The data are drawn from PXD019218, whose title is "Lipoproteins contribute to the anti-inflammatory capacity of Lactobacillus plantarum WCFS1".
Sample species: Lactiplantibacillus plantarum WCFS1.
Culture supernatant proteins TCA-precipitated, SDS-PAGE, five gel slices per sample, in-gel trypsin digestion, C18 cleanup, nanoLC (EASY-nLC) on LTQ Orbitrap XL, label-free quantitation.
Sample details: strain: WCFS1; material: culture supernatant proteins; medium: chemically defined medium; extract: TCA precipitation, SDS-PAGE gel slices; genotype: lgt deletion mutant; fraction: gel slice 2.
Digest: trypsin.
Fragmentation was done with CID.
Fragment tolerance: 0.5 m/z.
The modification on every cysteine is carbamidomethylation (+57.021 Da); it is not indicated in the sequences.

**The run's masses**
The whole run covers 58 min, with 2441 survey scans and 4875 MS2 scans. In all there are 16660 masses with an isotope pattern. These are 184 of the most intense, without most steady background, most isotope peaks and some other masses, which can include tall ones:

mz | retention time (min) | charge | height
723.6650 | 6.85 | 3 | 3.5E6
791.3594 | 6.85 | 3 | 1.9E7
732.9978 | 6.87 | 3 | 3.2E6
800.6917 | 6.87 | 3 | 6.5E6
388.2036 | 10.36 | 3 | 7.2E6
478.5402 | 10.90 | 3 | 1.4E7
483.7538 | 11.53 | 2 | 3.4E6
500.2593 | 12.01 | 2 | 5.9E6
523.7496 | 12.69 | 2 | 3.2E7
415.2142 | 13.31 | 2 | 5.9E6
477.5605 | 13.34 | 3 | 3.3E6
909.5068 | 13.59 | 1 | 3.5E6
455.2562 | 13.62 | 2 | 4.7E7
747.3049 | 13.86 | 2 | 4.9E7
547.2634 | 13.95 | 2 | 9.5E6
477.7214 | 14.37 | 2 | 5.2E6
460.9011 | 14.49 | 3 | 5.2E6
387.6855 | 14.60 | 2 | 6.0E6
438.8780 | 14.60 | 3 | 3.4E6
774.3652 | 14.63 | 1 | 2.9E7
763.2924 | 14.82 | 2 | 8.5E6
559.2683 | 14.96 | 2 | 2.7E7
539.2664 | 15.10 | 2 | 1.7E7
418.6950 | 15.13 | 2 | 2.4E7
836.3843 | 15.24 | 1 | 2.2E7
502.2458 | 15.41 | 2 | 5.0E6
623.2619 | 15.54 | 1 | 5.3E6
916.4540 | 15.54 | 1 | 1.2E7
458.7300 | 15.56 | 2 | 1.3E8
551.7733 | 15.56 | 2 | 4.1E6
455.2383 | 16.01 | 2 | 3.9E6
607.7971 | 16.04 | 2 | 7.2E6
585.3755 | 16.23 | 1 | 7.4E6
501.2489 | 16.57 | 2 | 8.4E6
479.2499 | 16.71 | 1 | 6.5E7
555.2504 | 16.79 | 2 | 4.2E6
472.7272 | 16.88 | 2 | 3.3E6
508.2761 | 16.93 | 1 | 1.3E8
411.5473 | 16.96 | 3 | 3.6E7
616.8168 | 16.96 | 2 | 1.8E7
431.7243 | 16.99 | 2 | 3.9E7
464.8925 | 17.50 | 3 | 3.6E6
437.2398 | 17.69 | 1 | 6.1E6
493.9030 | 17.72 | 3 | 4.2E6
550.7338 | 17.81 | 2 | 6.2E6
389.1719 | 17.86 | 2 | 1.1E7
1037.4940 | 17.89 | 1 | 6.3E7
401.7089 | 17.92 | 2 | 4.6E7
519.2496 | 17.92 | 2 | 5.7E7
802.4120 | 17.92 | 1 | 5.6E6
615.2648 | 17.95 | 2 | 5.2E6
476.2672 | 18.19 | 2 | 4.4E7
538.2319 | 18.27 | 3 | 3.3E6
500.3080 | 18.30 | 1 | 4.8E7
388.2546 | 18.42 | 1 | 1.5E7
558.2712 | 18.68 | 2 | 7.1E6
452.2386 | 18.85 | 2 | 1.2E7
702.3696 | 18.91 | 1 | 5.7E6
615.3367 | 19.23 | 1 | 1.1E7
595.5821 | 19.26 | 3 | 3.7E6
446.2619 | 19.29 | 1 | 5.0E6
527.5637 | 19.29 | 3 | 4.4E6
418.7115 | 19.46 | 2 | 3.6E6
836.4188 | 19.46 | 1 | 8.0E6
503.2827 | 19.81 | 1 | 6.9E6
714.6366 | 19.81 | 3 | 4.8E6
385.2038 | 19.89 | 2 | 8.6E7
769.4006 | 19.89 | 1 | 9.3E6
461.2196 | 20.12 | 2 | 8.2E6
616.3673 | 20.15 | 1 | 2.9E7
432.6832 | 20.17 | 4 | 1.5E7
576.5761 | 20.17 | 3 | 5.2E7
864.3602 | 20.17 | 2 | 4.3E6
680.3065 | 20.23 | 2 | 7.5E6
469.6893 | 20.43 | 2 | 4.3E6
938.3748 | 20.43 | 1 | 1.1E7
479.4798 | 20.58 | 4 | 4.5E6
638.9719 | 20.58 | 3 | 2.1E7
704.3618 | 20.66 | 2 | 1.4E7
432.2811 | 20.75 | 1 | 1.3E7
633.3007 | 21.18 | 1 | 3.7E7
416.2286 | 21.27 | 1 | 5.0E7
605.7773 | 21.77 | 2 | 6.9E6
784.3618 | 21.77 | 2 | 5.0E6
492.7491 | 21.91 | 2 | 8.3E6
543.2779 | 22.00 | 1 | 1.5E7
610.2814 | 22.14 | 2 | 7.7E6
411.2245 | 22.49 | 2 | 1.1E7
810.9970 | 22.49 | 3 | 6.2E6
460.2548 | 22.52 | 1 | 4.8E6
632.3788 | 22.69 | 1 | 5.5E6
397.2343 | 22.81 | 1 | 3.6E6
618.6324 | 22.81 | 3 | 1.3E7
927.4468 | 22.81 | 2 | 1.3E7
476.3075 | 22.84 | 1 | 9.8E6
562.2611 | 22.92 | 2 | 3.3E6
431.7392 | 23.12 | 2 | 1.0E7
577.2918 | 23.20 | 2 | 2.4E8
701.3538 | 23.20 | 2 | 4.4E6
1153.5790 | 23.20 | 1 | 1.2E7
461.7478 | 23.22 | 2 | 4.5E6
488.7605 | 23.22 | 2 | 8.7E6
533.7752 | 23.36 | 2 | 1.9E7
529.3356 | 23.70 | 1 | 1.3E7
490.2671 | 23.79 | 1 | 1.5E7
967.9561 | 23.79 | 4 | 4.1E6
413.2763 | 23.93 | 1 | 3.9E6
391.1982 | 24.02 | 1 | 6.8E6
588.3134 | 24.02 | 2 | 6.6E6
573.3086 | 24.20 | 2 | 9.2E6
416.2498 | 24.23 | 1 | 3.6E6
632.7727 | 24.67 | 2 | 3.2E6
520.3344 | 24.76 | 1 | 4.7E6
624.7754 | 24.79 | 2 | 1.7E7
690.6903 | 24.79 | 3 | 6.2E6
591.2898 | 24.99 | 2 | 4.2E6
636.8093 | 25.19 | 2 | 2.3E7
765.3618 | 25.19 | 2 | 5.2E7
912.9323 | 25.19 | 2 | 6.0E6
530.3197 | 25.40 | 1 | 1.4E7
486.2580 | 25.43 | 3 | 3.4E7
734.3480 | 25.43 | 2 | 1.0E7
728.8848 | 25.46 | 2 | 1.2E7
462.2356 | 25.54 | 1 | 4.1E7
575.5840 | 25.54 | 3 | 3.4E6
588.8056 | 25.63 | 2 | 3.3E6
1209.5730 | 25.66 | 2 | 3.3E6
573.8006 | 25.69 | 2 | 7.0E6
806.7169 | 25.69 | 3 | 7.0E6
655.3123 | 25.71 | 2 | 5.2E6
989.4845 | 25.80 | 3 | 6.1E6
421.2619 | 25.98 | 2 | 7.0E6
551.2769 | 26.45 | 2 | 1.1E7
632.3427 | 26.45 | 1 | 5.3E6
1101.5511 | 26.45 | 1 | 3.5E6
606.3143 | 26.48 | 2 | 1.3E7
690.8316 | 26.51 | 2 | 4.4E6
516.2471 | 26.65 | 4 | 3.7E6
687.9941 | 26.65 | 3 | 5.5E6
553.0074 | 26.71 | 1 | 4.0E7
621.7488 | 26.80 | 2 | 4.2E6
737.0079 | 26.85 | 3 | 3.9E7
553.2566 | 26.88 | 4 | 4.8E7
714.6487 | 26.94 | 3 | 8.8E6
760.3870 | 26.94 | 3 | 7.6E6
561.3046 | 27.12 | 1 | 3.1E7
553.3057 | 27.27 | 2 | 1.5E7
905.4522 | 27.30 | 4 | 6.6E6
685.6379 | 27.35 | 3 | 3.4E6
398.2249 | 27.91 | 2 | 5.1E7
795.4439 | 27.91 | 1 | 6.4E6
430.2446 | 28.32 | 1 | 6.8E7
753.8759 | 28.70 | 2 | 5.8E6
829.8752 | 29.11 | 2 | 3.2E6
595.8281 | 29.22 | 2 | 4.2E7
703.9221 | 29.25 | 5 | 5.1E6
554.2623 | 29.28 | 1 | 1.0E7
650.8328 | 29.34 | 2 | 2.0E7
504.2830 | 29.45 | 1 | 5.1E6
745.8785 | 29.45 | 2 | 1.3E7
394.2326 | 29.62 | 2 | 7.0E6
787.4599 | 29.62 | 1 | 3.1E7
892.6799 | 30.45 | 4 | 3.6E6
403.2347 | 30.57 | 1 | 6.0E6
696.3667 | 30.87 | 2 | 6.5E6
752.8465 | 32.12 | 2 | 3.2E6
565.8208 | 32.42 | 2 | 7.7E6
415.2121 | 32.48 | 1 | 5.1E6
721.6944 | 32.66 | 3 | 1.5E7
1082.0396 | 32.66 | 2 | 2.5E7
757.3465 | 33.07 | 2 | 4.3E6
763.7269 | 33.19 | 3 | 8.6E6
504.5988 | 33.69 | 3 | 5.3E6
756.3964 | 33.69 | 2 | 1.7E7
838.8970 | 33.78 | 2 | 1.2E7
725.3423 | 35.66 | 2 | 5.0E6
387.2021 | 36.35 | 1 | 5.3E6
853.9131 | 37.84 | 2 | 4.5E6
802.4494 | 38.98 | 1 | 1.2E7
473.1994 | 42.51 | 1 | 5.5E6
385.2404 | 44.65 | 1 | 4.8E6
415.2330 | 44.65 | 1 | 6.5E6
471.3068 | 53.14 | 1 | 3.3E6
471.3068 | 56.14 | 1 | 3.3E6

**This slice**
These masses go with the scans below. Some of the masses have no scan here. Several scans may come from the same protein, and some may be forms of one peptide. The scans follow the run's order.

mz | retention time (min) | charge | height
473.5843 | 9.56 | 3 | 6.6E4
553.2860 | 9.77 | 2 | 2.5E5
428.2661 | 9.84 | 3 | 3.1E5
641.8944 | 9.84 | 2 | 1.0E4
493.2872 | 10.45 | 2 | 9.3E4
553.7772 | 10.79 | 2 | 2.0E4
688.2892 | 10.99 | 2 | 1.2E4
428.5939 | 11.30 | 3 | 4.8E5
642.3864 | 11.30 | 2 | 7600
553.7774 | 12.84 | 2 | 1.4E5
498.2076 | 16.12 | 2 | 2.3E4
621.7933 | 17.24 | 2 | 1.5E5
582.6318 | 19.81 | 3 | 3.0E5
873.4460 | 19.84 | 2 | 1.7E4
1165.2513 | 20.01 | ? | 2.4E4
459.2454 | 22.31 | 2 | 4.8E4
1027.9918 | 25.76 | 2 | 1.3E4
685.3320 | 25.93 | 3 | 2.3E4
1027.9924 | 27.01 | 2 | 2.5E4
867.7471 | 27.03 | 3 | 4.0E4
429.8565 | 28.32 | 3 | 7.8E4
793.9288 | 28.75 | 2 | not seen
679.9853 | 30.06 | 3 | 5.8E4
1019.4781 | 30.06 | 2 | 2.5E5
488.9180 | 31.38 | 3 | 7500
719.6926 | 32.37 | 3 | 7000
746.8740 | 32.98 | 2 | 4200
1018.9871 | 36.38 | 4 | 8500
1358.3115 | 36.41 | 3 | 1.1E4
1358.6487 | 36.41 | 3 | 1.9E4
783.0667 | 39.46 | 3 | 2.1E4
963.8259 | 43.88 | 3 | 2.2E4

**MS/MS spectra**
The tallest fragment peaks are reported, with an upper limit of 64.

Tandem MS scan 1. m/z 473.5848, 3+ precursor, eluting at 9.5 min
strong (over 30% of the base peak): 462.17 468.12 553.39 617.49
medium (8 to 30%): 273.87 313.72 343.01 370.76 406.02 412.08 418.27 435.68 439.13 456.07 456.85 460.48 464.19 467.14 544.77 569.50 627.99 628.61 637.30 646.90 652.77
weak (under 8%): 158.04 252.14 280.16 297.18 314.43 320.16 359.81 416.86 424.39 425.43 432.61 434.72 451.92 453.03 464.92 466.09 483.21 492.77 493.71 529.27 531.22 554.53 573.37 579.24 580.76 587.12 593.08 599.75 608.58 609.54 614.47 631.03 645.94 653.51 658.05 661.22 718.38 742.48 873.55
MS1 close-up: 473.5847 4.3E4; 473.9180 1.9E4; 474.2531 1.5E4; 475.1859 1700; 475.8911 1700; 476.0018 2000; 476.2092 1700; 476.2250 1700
Possible identities: {"NAKWSNGDKVTAK": "high"}
Assigned peaks: y5^2 at 273.87, b3-17 at 297.18, y7^2 at 359.81, b7-18^2 at 370.76, y11^3 at 412.08, y8^2 at 416.86, y4 at 418.27, y12^3 at 435.68, y9^2 at 460.48, b4-17 at 483.21, y10^2 at 553.39, y11^2 at 617.49, b12-18^2 at 627.99, b12^2 at 637.30, y12^2 at 652.77, y7 at 718.38, b8 at 873.55

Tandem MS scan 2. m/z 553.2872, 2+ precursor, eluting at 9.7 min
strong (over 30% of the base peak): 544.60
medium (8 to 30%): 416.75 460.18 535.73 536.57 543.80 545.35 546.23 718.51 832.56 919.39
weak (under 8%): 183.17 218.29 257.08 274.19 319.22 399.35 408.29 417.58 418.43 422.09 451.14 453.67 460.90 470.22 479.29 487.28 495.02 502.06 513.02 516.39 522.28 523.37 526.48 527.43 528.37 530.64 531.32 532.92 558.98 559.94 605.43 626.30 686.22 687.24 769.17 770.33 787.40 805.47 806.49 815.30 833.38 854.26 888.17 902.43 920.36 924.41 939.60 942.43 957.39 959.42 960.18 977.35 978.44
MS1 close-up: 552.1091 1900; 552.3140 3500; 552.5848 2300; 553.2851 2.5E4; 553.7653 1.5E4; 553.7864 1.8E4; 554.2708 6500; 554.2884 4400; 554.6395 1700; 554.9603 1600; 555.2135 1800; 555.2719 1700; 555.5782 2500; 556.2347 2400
Compared with scan 1, this peptide measures about 313.17 Da lighter. Recurring here: scan 1's y7, y8^2 and y9^2.
Possible identities: {"WSNGDKVTAK": "high"}
Assigned peaks: y2 at 218.29, b2 at 274.19, y3 at 319.22, y8^2 at 416.75, y9^2 at 460.18, y5-18 at 528.37, p-18^2 at 544.60, y7 at 718.51, b7 at 787.40, y8 at 832.56, y8 iso1 at 833.38, y9-17 at 902.43, y9 at 919.39, y9 iso1 at 920.36, b9-17 at 942.43, b9 at 959.42

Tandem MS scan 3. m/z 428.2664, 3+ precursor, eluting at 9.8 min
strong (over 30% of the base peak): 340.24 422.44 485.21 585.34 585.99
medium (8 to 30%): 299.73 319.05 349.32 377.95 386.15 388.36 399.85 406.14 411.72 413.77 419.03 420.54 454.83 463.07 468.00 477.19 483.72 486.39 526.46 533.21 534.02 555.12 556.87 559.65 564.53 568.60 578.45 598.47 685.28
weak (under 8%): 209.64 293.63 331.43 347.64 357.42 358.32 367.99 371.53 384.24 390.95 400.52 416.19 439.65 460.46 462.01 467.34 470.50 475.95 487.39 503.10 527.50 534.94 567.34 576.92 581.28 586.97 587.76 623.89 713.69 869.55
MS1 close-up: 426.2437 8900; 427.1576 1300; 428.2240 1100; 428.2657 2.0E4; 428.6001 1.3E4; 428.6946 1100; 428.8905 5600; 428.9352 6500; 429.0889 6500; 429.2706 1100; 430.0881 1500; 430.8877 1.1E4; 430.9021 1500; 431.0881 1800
Possible identities: {"LGKNGKVTPGIAK": "high"}
Assigned peaks: y6^2 at 293.63, b6^2 at 299.73, b7-18^2 at 340.24, b7^2 at 349.32, y4 at 388.36, b8^2 at 399.85, p-18^3 at 422.44, b10^2 at 477.19, y5 at 485.21, y5 iso1 at 486.39, b11^2 at 533.21, y11^2 at 556.87, y12^2 at 585.34, b6 at 598.47, y7 at 685.28

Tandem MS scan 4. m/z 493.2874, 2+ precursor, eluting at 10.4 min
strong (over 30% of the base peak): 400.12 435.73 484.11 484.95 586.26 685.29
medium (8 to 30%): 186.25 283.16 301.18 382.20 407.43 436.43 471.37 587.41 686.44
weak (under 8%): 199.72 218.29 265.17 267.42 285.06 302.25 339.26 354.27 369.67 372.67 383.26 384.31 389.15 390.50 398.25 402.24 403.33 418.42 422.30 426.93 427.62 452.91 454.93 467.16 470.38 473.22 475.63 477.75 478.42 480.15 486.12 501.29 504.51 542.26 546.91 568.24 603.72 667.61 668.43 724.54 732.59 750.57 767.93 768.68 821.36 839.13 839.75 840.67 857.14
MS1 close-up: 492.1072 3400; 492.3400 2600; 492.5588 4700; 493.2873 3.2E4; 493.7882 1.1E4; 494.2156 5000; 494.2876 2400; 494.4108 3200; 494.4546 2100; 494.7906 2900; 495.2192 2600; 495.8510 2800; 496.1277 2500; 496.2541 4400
Possible identities: {"N(deam)GKVTPGIAK": "fairly high"}
Assigned peaks: b3-18 at 283.16, b3 at 301.18, b4-18 at 382.20, b4 at 400.12, y8^2 at 407.43, y9^2 at 435.73, p-18^2 at 484.11, b5 at 501.29, y6-18 at 568.24, y6 at 586.26, y6 iso1 at 587.41, y7 at 685.29, y7 iso1 at 686.44, b9-18 at 821.36

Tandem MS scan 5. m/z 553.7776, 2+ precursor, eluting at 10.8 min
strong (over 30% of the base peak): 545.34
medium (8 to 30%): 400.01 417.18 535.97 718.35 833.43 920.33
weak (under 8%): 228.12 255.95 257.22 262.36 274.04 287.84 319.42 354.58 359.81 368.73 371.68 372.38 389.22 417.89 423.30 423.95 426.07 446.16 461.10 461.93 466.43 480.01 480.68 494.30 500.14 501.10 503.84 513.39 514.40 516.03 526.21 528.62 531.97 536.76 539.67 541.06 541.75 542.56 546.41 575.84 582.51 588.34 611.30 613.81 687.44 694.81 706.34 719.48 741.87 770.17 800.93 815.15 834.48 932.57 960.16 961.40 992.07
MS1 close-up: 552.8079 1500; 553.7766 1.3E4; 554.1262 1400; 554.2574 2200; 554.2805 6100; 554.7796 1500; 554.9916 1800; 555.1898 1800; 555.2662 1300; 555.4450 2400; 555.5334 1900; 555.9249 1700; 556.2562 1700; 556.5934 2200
Possible identities: {"WSN(deam)GDKVTAK": "high"}
Assigned peaks: b2-18 at 255.95, b3 at 389.22, y8^2 at 417.18, b4 at 446.16, y7 at 718.35, y7 iso1 at 719.48, y8 at 833.43, y8 iso1 at 834.48, y9 at 920.33

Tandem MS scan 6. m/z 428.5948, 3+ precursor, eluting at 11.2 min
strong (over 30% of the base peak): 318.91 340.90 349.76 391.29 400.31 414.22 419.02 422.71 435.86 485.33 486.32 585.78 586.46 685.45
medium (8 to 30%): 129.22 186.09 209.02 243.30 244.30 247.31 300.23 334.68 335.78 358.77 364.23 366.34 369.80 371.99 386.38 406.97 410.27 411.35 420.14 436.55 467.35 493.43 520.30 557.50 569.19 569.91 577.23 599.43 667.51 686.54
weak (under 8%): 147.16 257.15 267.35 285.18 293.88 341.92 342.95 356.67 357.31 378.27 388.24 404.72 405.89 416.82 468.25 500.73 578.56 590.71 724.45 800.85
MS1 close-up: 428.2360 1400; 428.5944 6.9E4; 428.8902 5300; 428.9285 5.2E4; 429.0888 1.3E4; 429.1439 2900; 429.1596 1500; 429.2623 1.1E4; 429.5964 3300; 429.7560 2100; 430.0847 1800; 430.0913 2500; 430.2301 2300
Compared with scan 3, this peptide measures about 0.99 Da heavier. Recurring here: scan 3's b7^2, b8^2, y4, y5, y6^2, y7 and y12^2.
Possible identities: {"LGKN(deam)GKVTPGIAK": "high"}
Assigned peaks: y1-18 at 129.22, y1 at 147.16, y5^2 at 243.30, y6^2 at 293.88, b6^2 at 300.23, b10^3 at 318.91, b7-18^2 at 340.90, b7^2 at 349.76, y4 at 388.24, y12^3 or b8-18^2 at 391.29, b8^2 at 400.31, b4 at 414.22, p-18^3 at 422.71, y9^2 at 435.86, y5-18 at 467.35, y5 at 485.33, y10^2 at 493.43, y11^2 at 557.50, y12^2 at 585.78, b6 at 599.43, y7 at 685.45, y7 iso1 at 686.54

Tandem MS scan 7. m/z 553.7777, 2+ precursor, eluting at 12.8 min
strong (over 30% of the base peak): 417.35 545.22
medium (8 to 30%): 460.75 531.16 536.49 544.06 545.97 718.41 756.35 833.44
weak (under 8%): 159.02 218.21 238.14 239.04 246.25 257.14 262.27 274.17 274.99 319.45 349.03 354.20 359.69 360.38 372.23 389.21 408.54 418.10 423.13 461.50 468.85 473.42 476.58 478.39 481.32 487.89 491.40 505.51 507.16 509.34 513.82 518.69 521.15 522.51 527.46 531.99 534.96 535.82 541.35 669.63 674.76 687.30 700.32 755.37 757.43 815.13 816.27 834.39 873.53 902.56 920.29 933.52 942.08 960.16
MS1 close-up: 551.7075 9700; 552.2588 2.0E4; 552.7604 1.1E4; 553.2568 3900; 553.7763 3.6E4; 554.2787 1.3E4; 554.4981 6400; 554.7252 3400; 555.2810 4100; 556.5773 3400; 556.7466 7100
The same precursor as scan 5, but 2 min later. The peaks in common include scan 5's b3, y7, y8, y8^2 and y9.
Possible identities: {"WSN(deam)GDKVTAK": "high"}
Assigned peaks: b2 at 274.17, y7^2 at 359.69, b3-17 at 372.23, b3 at 389.21, y8^2 at 417.35, y9^2 at 460.75, b5-17 at 544.06, y7-18 at 700.32, y7 at 718.41, y8-17 at 816.27, y8 at 833.44, y8 iso1 at 834.39, y9 at 920.29

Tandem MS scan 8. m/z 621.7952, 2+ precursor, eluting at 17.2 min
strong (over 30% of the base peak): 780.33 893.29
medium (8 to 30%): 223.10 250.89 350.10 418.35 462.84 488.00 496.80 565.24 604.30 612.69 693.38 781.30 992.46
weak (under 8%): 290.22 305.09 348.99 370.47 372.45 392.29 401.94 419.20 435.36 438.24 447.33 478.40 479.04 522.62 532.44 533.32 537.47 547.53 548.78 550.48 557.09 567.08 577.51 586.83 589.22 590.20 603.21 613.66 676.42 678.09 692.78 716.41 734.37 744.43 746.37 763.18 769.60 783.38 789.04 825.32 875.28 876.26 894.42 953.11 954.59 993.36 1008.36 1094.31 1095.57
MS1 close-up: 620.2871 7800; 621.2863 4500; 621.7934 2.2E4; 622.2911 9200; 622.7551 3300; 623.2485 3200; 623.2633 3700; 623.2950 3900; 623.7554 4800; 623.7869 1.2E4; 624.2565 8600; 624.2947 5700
Possible identities: {"SYVLSQM(ox)QS(fo)R": "fairly high"}
Assigned peaks: a2 at 223.10, b2 at 250.89, y2 at 290.22, b3 at 350.10, y3 at 418.35, y3 iso1 at 419.20, a4 at 435.36, y7^2 at 447.33, y8-18^2 at 488.00, y8^2 at 496.80, y4 at 565.24, p-18^2 at 612.69, y5 at 693.38, y6-17 at 763.18, y6 at 780.33, y6 iso1 at 781.30, b7 at 825.32, y7 at 893.29, y7 iso1 at 894.42, y8 at 992.46, y8 iso1 at 993.36

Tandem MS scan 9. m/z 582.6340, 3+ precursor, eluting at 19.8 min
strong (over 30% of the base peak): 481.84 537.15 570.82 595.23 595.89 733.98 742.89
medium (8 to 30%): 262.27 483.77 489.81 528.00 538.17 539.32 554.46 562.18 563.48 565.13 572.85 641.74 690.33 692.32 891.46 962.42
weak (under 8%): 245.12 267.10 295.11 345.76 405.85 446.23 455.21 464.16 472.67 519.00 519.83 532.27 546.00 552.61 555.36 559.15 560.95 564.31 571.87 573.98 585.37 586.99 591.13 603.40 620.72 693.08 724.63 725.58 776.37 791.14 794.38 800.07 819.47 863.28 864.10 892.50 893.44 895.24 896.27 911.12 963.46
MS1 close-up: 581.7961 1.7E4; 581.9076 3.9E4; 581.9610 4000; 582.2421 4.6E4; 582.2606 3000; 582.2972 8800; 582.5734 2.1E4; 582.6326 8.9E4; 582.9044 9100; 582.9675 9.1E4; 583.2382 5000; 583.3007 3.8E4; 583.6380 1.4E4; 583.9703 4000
Possible identities: {"FNTTINHVETTNNIK": "high"}
Assigned peaks: b2 at 262.27, b4-18 at 446.23, y10^2 at 585.37, y11^2 at 641.74, y6 at 690.33, y12^2 at 692.32, y13-18^2 at 733.98, y13^2 at 742.89, y14^2 at 800.07, y7 at 819.47

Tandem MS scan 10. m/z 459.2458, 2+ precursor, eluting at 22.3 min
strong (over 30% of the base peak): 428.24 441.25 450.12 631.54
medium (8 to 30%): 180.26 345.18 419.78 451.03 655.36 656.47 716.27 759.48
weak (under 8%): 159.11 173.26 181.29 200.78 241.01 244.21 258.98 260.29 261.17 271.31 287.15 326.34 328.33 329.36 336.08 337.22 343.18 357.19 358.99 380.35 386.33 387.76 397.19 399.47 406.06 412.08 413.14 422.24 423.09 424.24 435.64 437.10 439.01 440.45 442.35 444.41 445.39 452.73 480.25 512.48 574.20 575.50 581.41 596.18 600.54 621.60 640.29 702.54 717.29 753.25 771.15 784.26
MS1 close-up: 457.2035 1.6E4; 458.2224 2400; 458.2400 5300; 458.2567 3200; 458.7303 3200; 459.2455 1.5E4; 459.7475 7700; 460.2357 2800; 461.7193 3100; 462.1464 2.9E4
Possible identities: {"GTGAGWQLK": "high"}
Assigned peaks: y2 at 260.29, b4 at 287.15, p-18^2 at 450.12, y5 at 631.54, b7-18 at 640.29, y6 at 702.54, y7 at 759.48

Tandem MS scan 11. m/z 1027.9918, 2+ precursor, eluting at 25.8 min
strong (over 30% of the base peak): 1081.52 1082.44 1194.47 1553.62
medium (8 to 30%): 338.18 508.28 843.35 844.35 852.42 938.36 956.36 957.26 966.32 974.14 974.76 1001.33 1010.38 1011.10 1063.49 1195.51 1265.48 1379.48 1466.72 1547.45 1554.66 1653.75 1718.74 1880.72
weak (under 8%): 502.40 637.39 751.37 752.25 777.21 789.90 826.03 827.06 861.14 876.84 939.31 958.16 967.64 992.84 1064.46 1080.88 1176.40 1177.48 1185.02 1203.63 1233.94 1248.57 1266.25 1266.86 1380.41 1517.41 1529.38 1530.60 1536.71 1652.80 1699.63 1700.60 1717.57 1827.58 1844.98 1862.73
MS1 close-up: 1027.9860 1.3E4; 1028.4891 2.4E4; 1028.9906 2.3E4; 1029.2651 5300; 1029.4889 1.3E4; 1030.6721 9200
Possible identities: {"STDVVSSNALNN(deam)TNEGLYR": "low", "STDVVSSNALN(deam)NTNEGLYR": "low"}
The site of the modification is ambiguous.
Assigned peaks under the best match: y2 at 338.18, b5 at 502.40, y4 at 508.28, y5 at 637.39, y6 at 751.37, y14^2 at 777.21, y15^2 at 827.06, b9-18 at 843.35, b9-17 at 844.35, y7 at 852.42, b9 at 861.14, b10-18 at 956.36, b10-18 iso1 at 957.26, b10 at 974.14, y9-18 at 1063.49, y9 at 1081.52, y9 iso1 at 1082.44, y10-18 at 1176.40, y10 at 1194.47, y10 iso1 at 1195.51, b12 at 1203.63, y11-17 at 1248.57, y11 at 1265.48, y12 at 1379.48, y12 iso1 at 1380.41, y13 at 1466.72, b15-18 at 1529.38, b15-17 at 1530.60, y14-17 at 1536.71, b15 at 1547.45, y14 at 1553.62, y14 iso1 at 1554.66, y15 at 1652.80, b17-18 at 1699.63, b17 at 1717.57, b18-18 at 1862.73, b18 at 1880.72

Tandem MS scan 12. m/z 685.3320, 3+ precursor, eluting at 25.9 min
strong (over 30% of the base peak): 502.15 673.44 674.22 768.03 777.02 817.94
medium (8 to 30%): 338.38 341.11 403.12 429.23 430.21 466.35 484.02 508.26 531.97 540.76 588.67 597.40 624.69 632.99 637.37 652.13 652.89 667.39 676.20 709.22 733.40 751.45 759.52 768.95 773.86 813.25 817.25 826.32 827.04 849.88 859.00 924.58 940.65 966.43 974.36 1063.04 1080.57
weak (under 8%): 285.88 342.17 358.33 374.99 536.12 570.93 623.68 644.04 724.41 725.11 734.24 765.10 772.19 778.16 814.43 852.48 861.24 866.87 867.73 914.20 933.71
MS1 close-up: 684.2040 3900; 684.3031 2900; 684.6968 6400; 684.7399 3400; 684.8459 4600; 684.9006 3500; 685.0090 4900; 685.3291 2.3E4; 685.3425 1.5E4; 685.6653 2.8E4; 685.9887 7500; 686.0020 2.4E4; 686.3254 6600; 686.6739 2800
Possible identities: {"STDVVSSNALNNTNEGLYR": "high"}
Assigned peaks: b4 at 403.12, b5 at 502.15, y4 at 508.26, y9^2 at 540.76, y10^2 at 597.40, y11^2 at 632.99, y5 at 637.37, b13^2 at 652.13, b7 at 676.20, b14^2 at 709.22, y13-18^2 at 724.41, y13^2 or y6-18 at 733.40, y6 at 751.45, y14-18^2 at 768.03, b8-18 at 772.19, b15^2 at 773.86, y14^2 at 777.02, y15^2 at 826.32, b17-18^2 at 849.88, y7 at 852.48, b17^2 at 859.00, b9 at 861.24, y16-18^2 at 866.87, y17-18^2 at 924.58, y17^2 at 933.71, b18^2 at 940.65, y8 at 966.43, b10 at 974.36, y9 at 1080.57

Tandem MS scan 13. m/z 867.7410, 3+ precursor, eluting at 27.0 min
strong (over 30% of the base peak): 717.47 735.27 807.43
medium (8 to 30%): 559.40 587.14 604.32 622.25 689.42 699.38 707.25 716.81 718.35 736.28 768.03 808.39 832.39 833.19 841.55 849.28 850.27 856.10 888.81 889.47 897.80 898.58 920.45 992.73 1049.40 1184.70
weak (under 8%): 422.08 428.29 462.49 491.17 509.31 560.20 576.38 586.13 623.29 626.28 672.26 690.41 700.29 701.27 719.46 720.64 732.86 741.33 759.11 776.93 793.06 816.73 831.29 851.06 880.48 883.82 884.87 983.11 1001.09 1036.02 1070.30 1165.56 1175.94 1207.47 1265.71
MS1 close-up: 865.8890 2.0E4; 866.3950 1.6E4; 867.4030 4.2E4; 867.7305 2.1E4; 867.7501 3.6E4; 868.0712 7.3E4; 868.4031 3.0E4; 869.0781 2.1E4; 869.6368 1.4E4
Possible identities: {"SSSSSKQTANWTESAELPTM(ox)DISK": "fairly high"}
Assigned peaks: y11^2 at 604.32, b14^2 at 741.33, b15-18^2 at 768.03, b15^2 at 776.93, y7 at 807.43, y7 iso1 at 808.39, b16-18^2 at 832.39, b16^2 at 841.55, b17-18^2 at 888.81, b17^2 at 897.80, y8 at 920.45, y9 at 1049.40, b22^2 at 1184.70, y11 at 1207.47, b12 at 1265.71

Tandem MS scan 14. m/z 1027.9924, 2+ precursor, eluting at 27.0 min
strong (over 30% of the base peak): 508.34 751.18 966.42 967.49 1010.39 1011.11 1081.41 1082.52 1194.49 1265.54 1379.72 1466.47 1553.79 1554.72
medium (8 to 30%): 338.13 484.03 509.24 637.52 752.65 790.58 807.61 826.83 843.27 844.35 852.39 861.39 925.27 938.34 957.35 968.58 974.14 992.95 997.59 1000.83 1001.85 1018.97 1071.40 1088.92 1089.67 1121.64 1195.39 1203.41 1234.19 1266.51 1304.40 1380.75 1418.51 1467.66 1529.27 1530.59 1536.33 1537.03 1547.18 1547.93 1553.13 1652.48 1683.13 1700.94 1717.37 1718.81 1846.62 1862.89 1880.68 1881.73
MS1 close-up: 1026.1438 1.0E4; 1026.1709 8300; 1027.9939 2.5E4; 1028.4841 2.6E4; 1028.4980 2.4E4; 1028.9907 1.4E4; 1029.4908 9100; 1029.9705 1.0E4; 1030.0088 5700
Against scan 12, this peptide measures about 1.00 Da heavier. Shared peaks include scan 12's b9, y4, y5, y6, y7 and y8.
Possible identities: {"STDVVSSNALN(deam)NTNEGLYR": "medium", "STDVVSSNALNN(deam)TNEGLYR": "very low"}
The site of the modification is ambiguous.
Assigned peaks under the best match: y2 at 338.13, b5-18 at 484.03, y4 at 508.34, y4 iso1 at 509.24, y5 at 637.52, y6 at 751.18, y15^2 at 826.83, b9-18 at 843.27, b9-17 at 844.35, y7 at 852.39, b9 at 861.39, b10-17 at 957.35, y8 at 966.42, y8 iso1 at 967.49, p-18^2 at 1018.97, b11-18 at 1071.40, y9 at 1081.41, y9 iso1 at 1082.52, y10 at 1194.49, y10 iso1 at 1195.39, b12 at 1203.41, y11 at 1265.54, y11 iso1 at 1266.51, b13 at 1304.40, y12 at 1379.72, y12 iso1 at 1380.75, b14 at 1418.51, y13 at 1466.47, y13 iso1 at 1467.66, b15-17 at 1530.59, y14 at 1553.79, y14 iso1 at 1554.72, b18-18 at 1862.89, b18 at 1880.68, b18 iso1 at 1881.73

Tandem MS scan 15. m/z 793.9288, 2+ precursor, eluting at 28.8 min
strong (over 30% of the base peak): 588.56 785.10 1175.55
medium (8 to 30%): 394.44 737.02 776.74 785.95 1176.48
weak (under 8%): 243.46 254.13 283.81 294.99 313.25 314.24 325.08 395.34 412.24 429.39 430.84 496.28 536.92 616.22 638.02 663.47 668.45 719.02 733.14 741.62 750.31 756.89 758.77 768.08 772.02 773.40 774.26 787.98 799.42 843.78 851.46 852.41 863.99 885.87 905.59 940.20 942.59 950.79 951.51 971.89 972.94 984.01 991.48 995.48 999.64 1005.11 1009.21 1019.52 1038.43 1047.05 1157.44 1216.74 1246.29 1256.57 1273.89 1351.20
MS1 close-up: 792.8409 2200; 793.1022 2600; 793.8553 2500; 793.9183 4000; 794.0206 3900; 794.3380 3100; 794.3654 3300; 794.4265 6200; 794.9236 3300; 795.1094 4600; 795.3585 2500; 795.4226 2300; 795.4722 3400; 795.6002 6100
Possible identities: {"QALVPQVDGLTSGSSK": "medium"}
Assigned peaks: b3 at 313.25, b4-18 at 394.44, b4 at 412.24, y12^2 at 588.56, y13^2 at 638.02, p-18^2 at 785.10, y12 at 1175.55, y12 iso1 at 1176.48, y13-18 at 1256.57

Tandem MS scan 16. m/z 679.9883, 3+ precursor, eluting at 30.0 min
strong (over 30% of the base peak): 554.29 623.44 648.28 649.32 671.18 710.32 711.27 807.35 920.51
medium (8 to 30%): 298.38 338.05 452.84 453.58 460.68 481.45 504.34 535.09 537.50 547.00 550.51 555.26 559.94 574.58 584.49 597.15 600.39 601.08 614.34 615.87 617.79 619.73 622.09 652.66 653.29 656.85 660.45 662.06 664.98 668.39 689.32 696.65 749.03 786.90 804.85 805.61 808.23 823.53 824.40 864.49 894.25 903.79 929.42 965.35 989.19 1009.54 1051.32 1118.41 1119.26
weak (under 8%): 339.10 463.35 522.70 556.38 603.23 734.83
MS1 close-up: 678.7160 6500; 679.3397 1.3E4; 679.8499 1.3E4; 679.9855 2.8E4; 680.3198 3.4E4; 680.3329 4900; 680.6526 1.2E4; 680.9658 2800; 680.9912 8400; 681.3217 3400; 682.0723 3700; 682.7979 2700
Relative to scan 13, the neutral mass is about 563.26 Da lighter. Recurring here: scan 13's y7 and y8. Shifted by that mass, divided by the ion's charge: scan 13's b16^2 to 559.94 (b10^2 here).
Possible identities: {"QTANWTESAELPTM(ox)DISK": "fairly high"}
Assigned peaks: y8^2 at 460.68, b10^2 at 559.94, b12^2 at 664.98, y6 at 710.32, y7 at 807.35, y7 iso1 at 808.23, y8 at 920.51, b10 at 1118.41, b10 iso1 at 1119.26

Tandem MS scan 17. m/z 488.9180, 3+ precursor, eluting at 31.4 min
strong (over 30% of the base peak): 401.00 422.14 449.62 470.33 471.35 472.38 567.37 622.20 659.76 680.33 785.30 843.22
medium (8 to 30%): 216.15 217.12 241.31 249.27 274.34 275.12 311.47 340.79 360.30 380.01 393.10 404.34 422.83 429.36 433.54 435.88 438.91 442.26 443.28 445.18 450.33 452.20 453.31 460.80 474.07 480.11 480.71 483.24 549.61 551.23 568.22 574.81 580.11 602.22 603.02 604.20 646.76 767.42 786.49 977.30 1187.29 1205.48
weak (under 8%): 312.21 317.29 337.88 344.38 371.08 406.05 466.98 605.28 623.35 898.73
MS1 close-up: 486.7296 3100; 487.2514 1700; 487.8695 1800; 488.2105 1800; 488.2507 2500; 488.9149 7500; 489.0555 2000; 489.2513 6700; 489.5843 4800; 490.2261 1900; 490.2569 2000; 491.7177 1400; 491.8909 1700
Possible identities: {"TASQYAYLYSGIK": "high"}
Assigned peaks: b6^2 at 311.47, y3 at 317.29, y6^2 at 340.79, b4-17 at 371.08, b7^2 at 393.10, y4 at 404.34, y7^2 at 422.14, b8^2 at 449.62, p-18^3 at 483.24, b5 at 551.23, y5 at 567.37, y5 iso1 at 568.22, b10^2 at 574.81, b6 at 622.20, b6 iso1 at 623.35, y11^2 at 646.76, b12^2 at 659.76, y6 at 680.33, b7 at 785.30, b7 iso1 at 786.49, b11 or y10 at 1205.48

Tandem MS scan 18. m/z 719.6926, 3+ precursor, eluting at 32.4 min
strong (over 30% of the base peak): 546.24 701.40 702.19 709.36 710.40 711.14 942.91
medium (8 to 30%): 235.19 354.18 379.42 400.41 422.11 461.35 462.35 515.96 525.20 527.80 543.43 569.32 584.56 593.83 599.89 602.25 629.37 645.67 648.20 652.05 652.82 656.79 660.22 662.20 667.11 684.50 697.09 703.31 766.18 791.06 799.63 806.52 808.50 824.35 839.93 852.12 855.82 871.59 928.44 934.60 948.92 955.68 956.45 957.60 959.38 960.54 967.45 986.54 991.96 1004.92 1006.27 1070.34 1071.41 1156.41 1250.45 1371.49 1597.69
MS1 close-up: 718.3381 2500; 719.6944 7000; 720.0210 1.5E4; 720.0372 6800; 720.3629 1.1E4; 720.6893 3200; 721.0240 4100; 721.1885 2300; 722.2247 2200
Possible identities: {"WSNGDKVTAKDFVYGWQR": "high"}
Assigned peaks: y9^3 at 400.41, y4 at 546.24, y9^2 at 599.89, b11^2 at 602.25, y5 at 709.36, y5 iso1 at 710.40, y13^2 at 799.63, b14^2 at 806.52, y6 at 808.50, b16^2 at 928.44, y16^2 at 942.91, y7 at 955.68, b9 at 959.38, b17^2 at 991.96, y8 at 1070.34, y13 at 1597.69

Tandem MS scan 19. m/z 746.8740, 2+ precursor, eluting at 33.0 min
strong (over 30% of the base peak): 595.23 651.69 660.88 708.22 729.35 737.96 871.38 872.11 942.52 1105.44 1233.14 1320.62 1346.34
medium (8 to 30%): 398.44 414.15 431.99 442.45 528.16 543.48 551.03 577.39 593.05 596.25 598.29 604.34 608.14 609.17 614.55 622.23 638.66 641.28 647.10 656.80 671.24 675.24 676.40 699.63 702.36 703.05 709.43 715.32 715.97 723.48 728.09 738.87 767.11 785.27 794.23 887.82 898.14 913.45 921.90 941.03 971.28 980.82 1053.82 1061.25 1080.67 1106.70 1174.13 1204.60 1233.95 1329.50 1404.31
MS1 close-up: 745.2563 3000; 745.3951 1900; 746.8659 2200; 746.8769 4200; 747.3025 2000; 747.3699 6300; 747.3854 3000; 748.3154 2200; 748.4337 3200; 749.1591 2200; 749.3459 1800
Against scan 17, the neutral mass is about 28.00 Da heavier. Shared peaks include scan 17's b5, b6 and b7. Moved by the same mass, divided by the ion's charge: scan 17's y4 to 431.99, y5 to 595.23, y6 to 708.22, y11^2 to 660.88.
Possible identities: {"TASQYAYLYS(fo)GIK": "fairly high"}
Assigned peaks: y4-18 at 414.15, y4 at 431.99, b5 at 551.03, y5 at 595.23, y5 iso1 at 596.25, b6 at 622.23, y11^2 at 660.88, y6 at 708.22, p-18^2 at 737.96, b7-18 at 767.11, b7 at 785.27, y7 at 871.38, b8 at 898.14, y8 at 942.52, b9 at 1061.25, y9 at 1105.44, b11 or y10 at 1233.14, y11 at 1320.62, b12-17 at 1329.50, b12 at 1346.34

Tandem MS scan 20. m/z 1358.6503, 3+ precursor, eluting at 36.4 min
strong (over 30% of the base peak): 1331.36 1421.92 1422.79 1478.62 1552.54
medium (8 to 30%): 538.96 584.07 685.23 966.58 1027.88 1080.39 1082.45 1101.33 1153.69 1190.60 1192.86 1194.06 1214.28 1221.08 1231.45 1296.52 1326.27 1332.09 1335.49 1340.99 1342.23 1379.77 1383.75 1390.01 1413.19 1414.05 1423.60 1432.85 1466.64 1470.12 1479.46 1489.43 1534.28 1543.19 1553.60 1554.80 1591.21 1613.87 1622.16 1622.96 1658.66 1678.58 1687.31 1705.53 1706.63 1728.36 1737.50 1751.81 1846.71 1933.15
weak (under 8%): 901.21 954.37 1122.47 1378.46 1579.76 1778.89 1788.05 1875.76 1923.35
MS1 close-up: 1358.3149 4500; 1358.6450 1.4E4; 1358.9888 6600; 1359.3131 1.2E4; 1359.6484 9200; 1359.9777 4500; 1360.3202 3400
Possible identities: {"QTANWTESAELPTM(ox)DISKSTDVVSSN(deam)ALNNTNEGLYR": "medium"}
Assigned peaks: b6-17 at 685.23, b8-17 at 901.21, y8 at 966.58, y19^2 at 1027.88, y9 at 1080.39, b10-17 at 1101.33, b11 at 1231.45, y12 at 1379.77, y26-18^2 at 1413.19, y26^2 at 1421.92, y13 at 1466.64, y27^2 at 1478.62, y28-18^2 at 1534.28, y28^2 at 1543.19, y30^2 at 1622.16, y32-18^2 at 1728.36, y32^2 at 1737.50, y16 at 1751.81, y35^2 at 1923.35

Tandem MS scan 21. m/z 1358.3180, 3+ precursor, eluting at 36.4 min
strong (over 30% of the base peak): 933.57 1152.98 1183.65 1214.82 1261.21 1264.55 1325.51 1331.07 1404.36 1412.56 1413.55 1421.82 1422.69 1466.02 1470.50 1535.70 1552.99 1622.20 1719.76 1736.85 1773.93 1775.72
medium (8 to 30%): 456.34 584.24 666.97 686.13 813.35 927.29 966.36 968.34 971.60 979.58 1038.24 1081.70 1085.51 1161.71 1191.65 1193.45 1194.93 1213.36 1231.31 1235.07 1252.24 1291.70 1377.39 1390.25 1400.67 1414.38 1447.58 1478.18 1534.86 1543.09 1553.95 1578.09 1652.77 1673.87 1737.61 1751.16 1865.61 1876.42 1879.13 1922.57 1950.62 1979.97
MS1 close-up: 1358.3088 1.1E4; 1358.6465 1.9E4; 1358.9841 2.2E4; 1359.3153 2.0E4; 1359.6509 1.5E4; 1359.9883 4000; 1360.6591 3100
Possible identities: {"QTANWTESAELPTM(ox)DISKSTDVVSSNALNNTNEGLYR": "fairly high"}
Assigned peaks: y17^2 at 933.57, b9-18 at 971.60, y22^2 at 1191.65, b23-18^2 at 1252.24, b23^2 at 1261.21, y11 at 1264.55, y26^2 at 1421.82, y13 at 1466.02, y28^2 at 1543.09, y14 at 1552.99, y14 iso1 at 1553.95, y30^2 at 1622.20, b15-18 at 1673.87, y32^2 at 1736.85, y16 at 1751.16, y35^2 at 1922.57

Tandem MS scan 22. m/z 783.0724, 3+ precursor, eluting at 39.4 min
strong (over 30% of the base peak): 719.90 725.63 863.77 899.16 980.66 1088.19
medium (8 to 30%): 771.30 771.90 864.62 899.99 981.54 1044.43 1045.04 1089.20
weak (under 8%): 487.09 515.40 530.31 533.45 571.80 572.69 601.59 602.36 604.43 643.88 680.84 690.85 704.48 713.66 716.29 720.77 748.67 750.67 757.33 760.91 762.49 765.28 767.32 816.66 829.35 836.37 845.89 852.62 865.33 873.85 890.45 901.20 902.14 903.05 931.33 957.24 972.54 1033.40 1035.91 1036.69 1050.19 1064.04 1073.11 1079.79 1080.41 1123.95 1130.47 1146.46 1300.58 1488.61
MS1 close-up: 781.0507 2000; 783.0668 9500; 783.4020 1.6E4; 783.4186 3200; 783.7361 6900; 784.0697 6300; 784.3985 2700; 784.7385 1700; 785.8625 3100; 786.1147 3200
Possible identities: {"TASQYAYLYSGIKNADAIVNGK": "high"}
Assigned peaks: y5 at 530.31, y11^2 at 571.80, y13^2 at 643.88, y20-18^3 at 719.90, y14^2 at 725.63, b7-18 at 767.32, b14-18^2 at 771.90, y16^2 at 863.77, b16^2 at 873.85, y17^2 at 899.16, y18^2 at 980.66, b9-17 or y19^2 at 1044.43, y20^2 at 1088.19

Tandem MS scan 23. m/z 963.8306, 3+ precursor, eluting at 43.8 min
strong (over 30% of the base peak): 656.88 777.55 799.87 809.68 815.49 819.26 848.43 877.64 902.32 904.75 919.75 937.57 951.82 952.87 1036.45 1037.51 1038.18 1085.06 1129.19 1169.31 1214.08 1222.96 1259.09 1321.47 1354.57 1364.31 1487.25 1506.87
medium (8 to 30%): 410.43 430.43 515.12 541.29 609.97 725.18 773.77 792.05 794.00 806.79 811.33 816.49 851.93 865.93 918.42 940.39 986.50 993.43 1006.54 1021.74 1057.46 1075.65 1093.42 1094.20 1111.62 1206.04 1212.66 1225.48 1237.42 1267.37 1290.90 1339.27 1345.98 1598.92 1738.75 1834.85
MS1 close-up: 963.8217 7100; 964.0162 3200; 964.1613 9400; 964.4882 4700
Possible identities: {"SGDSVWAIAQ(deam)KFNTTINHVETTNNIK": "medium", "SGDSVWAIAQKFNTTINHVETTNNIK via the M+1 peak": "very low", "SGDSVWAIAQKFN(deam)TTINHVETTNNIK": "very low"}
Assigned peaks under the best match: y7^2 at 410.43, y14^2 at 799.87, y21^3 at 815.49, y7 at 819.26, y22^3 at 848.43, b16-18^2 at 851.93, y23^3 or b24^3 at 877.64, y8 at 918.42, y16^2 at 937.57, b18^2 at 986.50, b19^2 at 1036.45, y18^2 at 1037.51, y19^2 at 1094.20, y10 at 1169.31, y21^2 at 1222.96, b23^2 at 1259.09, b14 at 1506.87, y14 at 1598.92, b17 at 1834.85

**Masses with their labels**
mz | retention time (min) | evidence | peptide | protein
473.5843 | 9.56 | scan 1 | NAKWSNGDKVTAK | oppA
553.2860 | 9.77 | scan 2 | WSNGDKVTAK | oppA
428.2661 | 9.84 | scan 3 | LGKNGKVTPGIAK | oppA
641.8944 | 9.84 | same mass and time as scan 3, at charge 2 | LGKNGKVTPGIAK | oppA
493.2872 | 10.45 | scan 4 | N(deam)GKVTPGIAK | oppA
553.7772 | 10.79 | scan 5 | WSN(deam)GDKVTAK | oppA
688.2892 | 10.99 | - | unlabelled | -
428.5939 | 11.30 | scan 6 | LGKN(deam)GKVTPGIAK | oppA
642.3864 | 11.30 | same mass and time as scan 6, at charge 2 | LGKN(deam)GKVTPGIAK | oppA
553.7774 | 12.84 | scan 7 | WSN(deam)GDKVTAK | oppA
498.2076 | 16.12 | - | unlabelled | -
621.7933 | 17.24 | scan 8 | SYVLSQM(ox)QS(fo)R | Extracellular transglycosylase, with LysM peptidoglycan binding domain (F9USE1)
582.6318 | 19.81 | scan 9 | FNTTINHVETTNNIK | Extracellular transglycosylase, with LysM peptidoglycan binding domain (F9USE1)
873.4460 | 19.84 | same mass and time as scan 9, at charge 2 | FNTTINHVETTNNIK | Extracellular transglycosylase, with LysM peptidoglycan binding domain (F9USE1)
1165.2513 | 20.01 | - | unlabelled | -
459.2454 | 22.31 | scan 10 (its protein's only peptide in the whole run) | GTGAGWQLK | Cell surface protein, CscB family (F9UU93) (rests on one peptide)
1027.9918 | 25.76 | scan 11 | STDVVSSNALNN(deam)TNEGLYR (site uncertain) | oppA
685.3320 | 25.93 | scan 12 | STDVVSSNALNNTNEGLYR | oppA
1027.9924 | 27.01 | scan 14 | STDVVSSNALN(deam)NTNEGLYR (site uncertain) | oppA
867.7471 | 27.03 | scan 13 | SSSSSKQTANWTESAELPTM(ox)DISK | oppA
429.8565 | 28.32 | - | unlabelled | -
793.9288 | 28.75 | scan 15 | QALVPQVDGLTSGSSK (uncertain) | Lipoprotein (F9UPF5), if the peptide is right
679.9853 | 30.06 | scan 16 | QTANWTESAELPTM(ox)DISK | oppA
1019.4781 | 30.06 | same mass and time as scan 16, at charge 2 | QTANWTESAELPTM(ox)DISK | oppA
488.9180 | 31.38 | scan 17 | TASQYAYLYSGIK | oppA
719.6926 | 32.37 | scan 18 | WSNGDKVTAKDFVYGWQR | oppA
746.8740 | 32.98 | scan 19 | TASQYAYLYS(fo)GIK | oppA
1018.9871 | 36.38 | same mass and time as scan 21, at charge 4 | QTANWTESAELPTM(ox)DISKSTDVVSSNALNNTNEGLYR | oppA
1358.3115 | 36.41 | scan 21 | QTANWTESAELPTM(ox)DISKSTDVVSSNALNNTNEGLYR | oppA
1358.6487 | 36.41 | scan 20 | QTANWTESAELPTM(ox)DISKSTDVVSSN(deam)ALNNTNEGLYR (uncertain) | oppA, if the peptide is right
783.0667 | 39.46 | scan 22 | TASQYAYLYSGIKNADAIVNGK | oppA
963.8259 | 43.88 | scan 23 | SGDSVWAIAQ(deam)KFNTTINHVETTNNIK (modification uncertain) | Extracellular transglycosylase, with LysM peptidoglycan binding domain (F9USE1)

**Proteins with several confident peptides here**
- Scans 1, 2, 3, 4, 5, 6, 7, 11, 12, 13, 14, 16, 17, 18, 19, 21 and 22: 11 peptides of Oligopeptide ABC transporter, substrate binding protein (oppA, F9UN51). These scans cover residues 28-83, 101-121 and 127-148 of its 547 residues. Scan 20 may belong here too.
- Scans 8, 9 and 23: 3 peptides of Extracellular transglycosylase, with LysM peptidoglycan binding domain (lp_3014, F9USE1). These scans cover residues 36-61 and 131-140 of its 204 residues.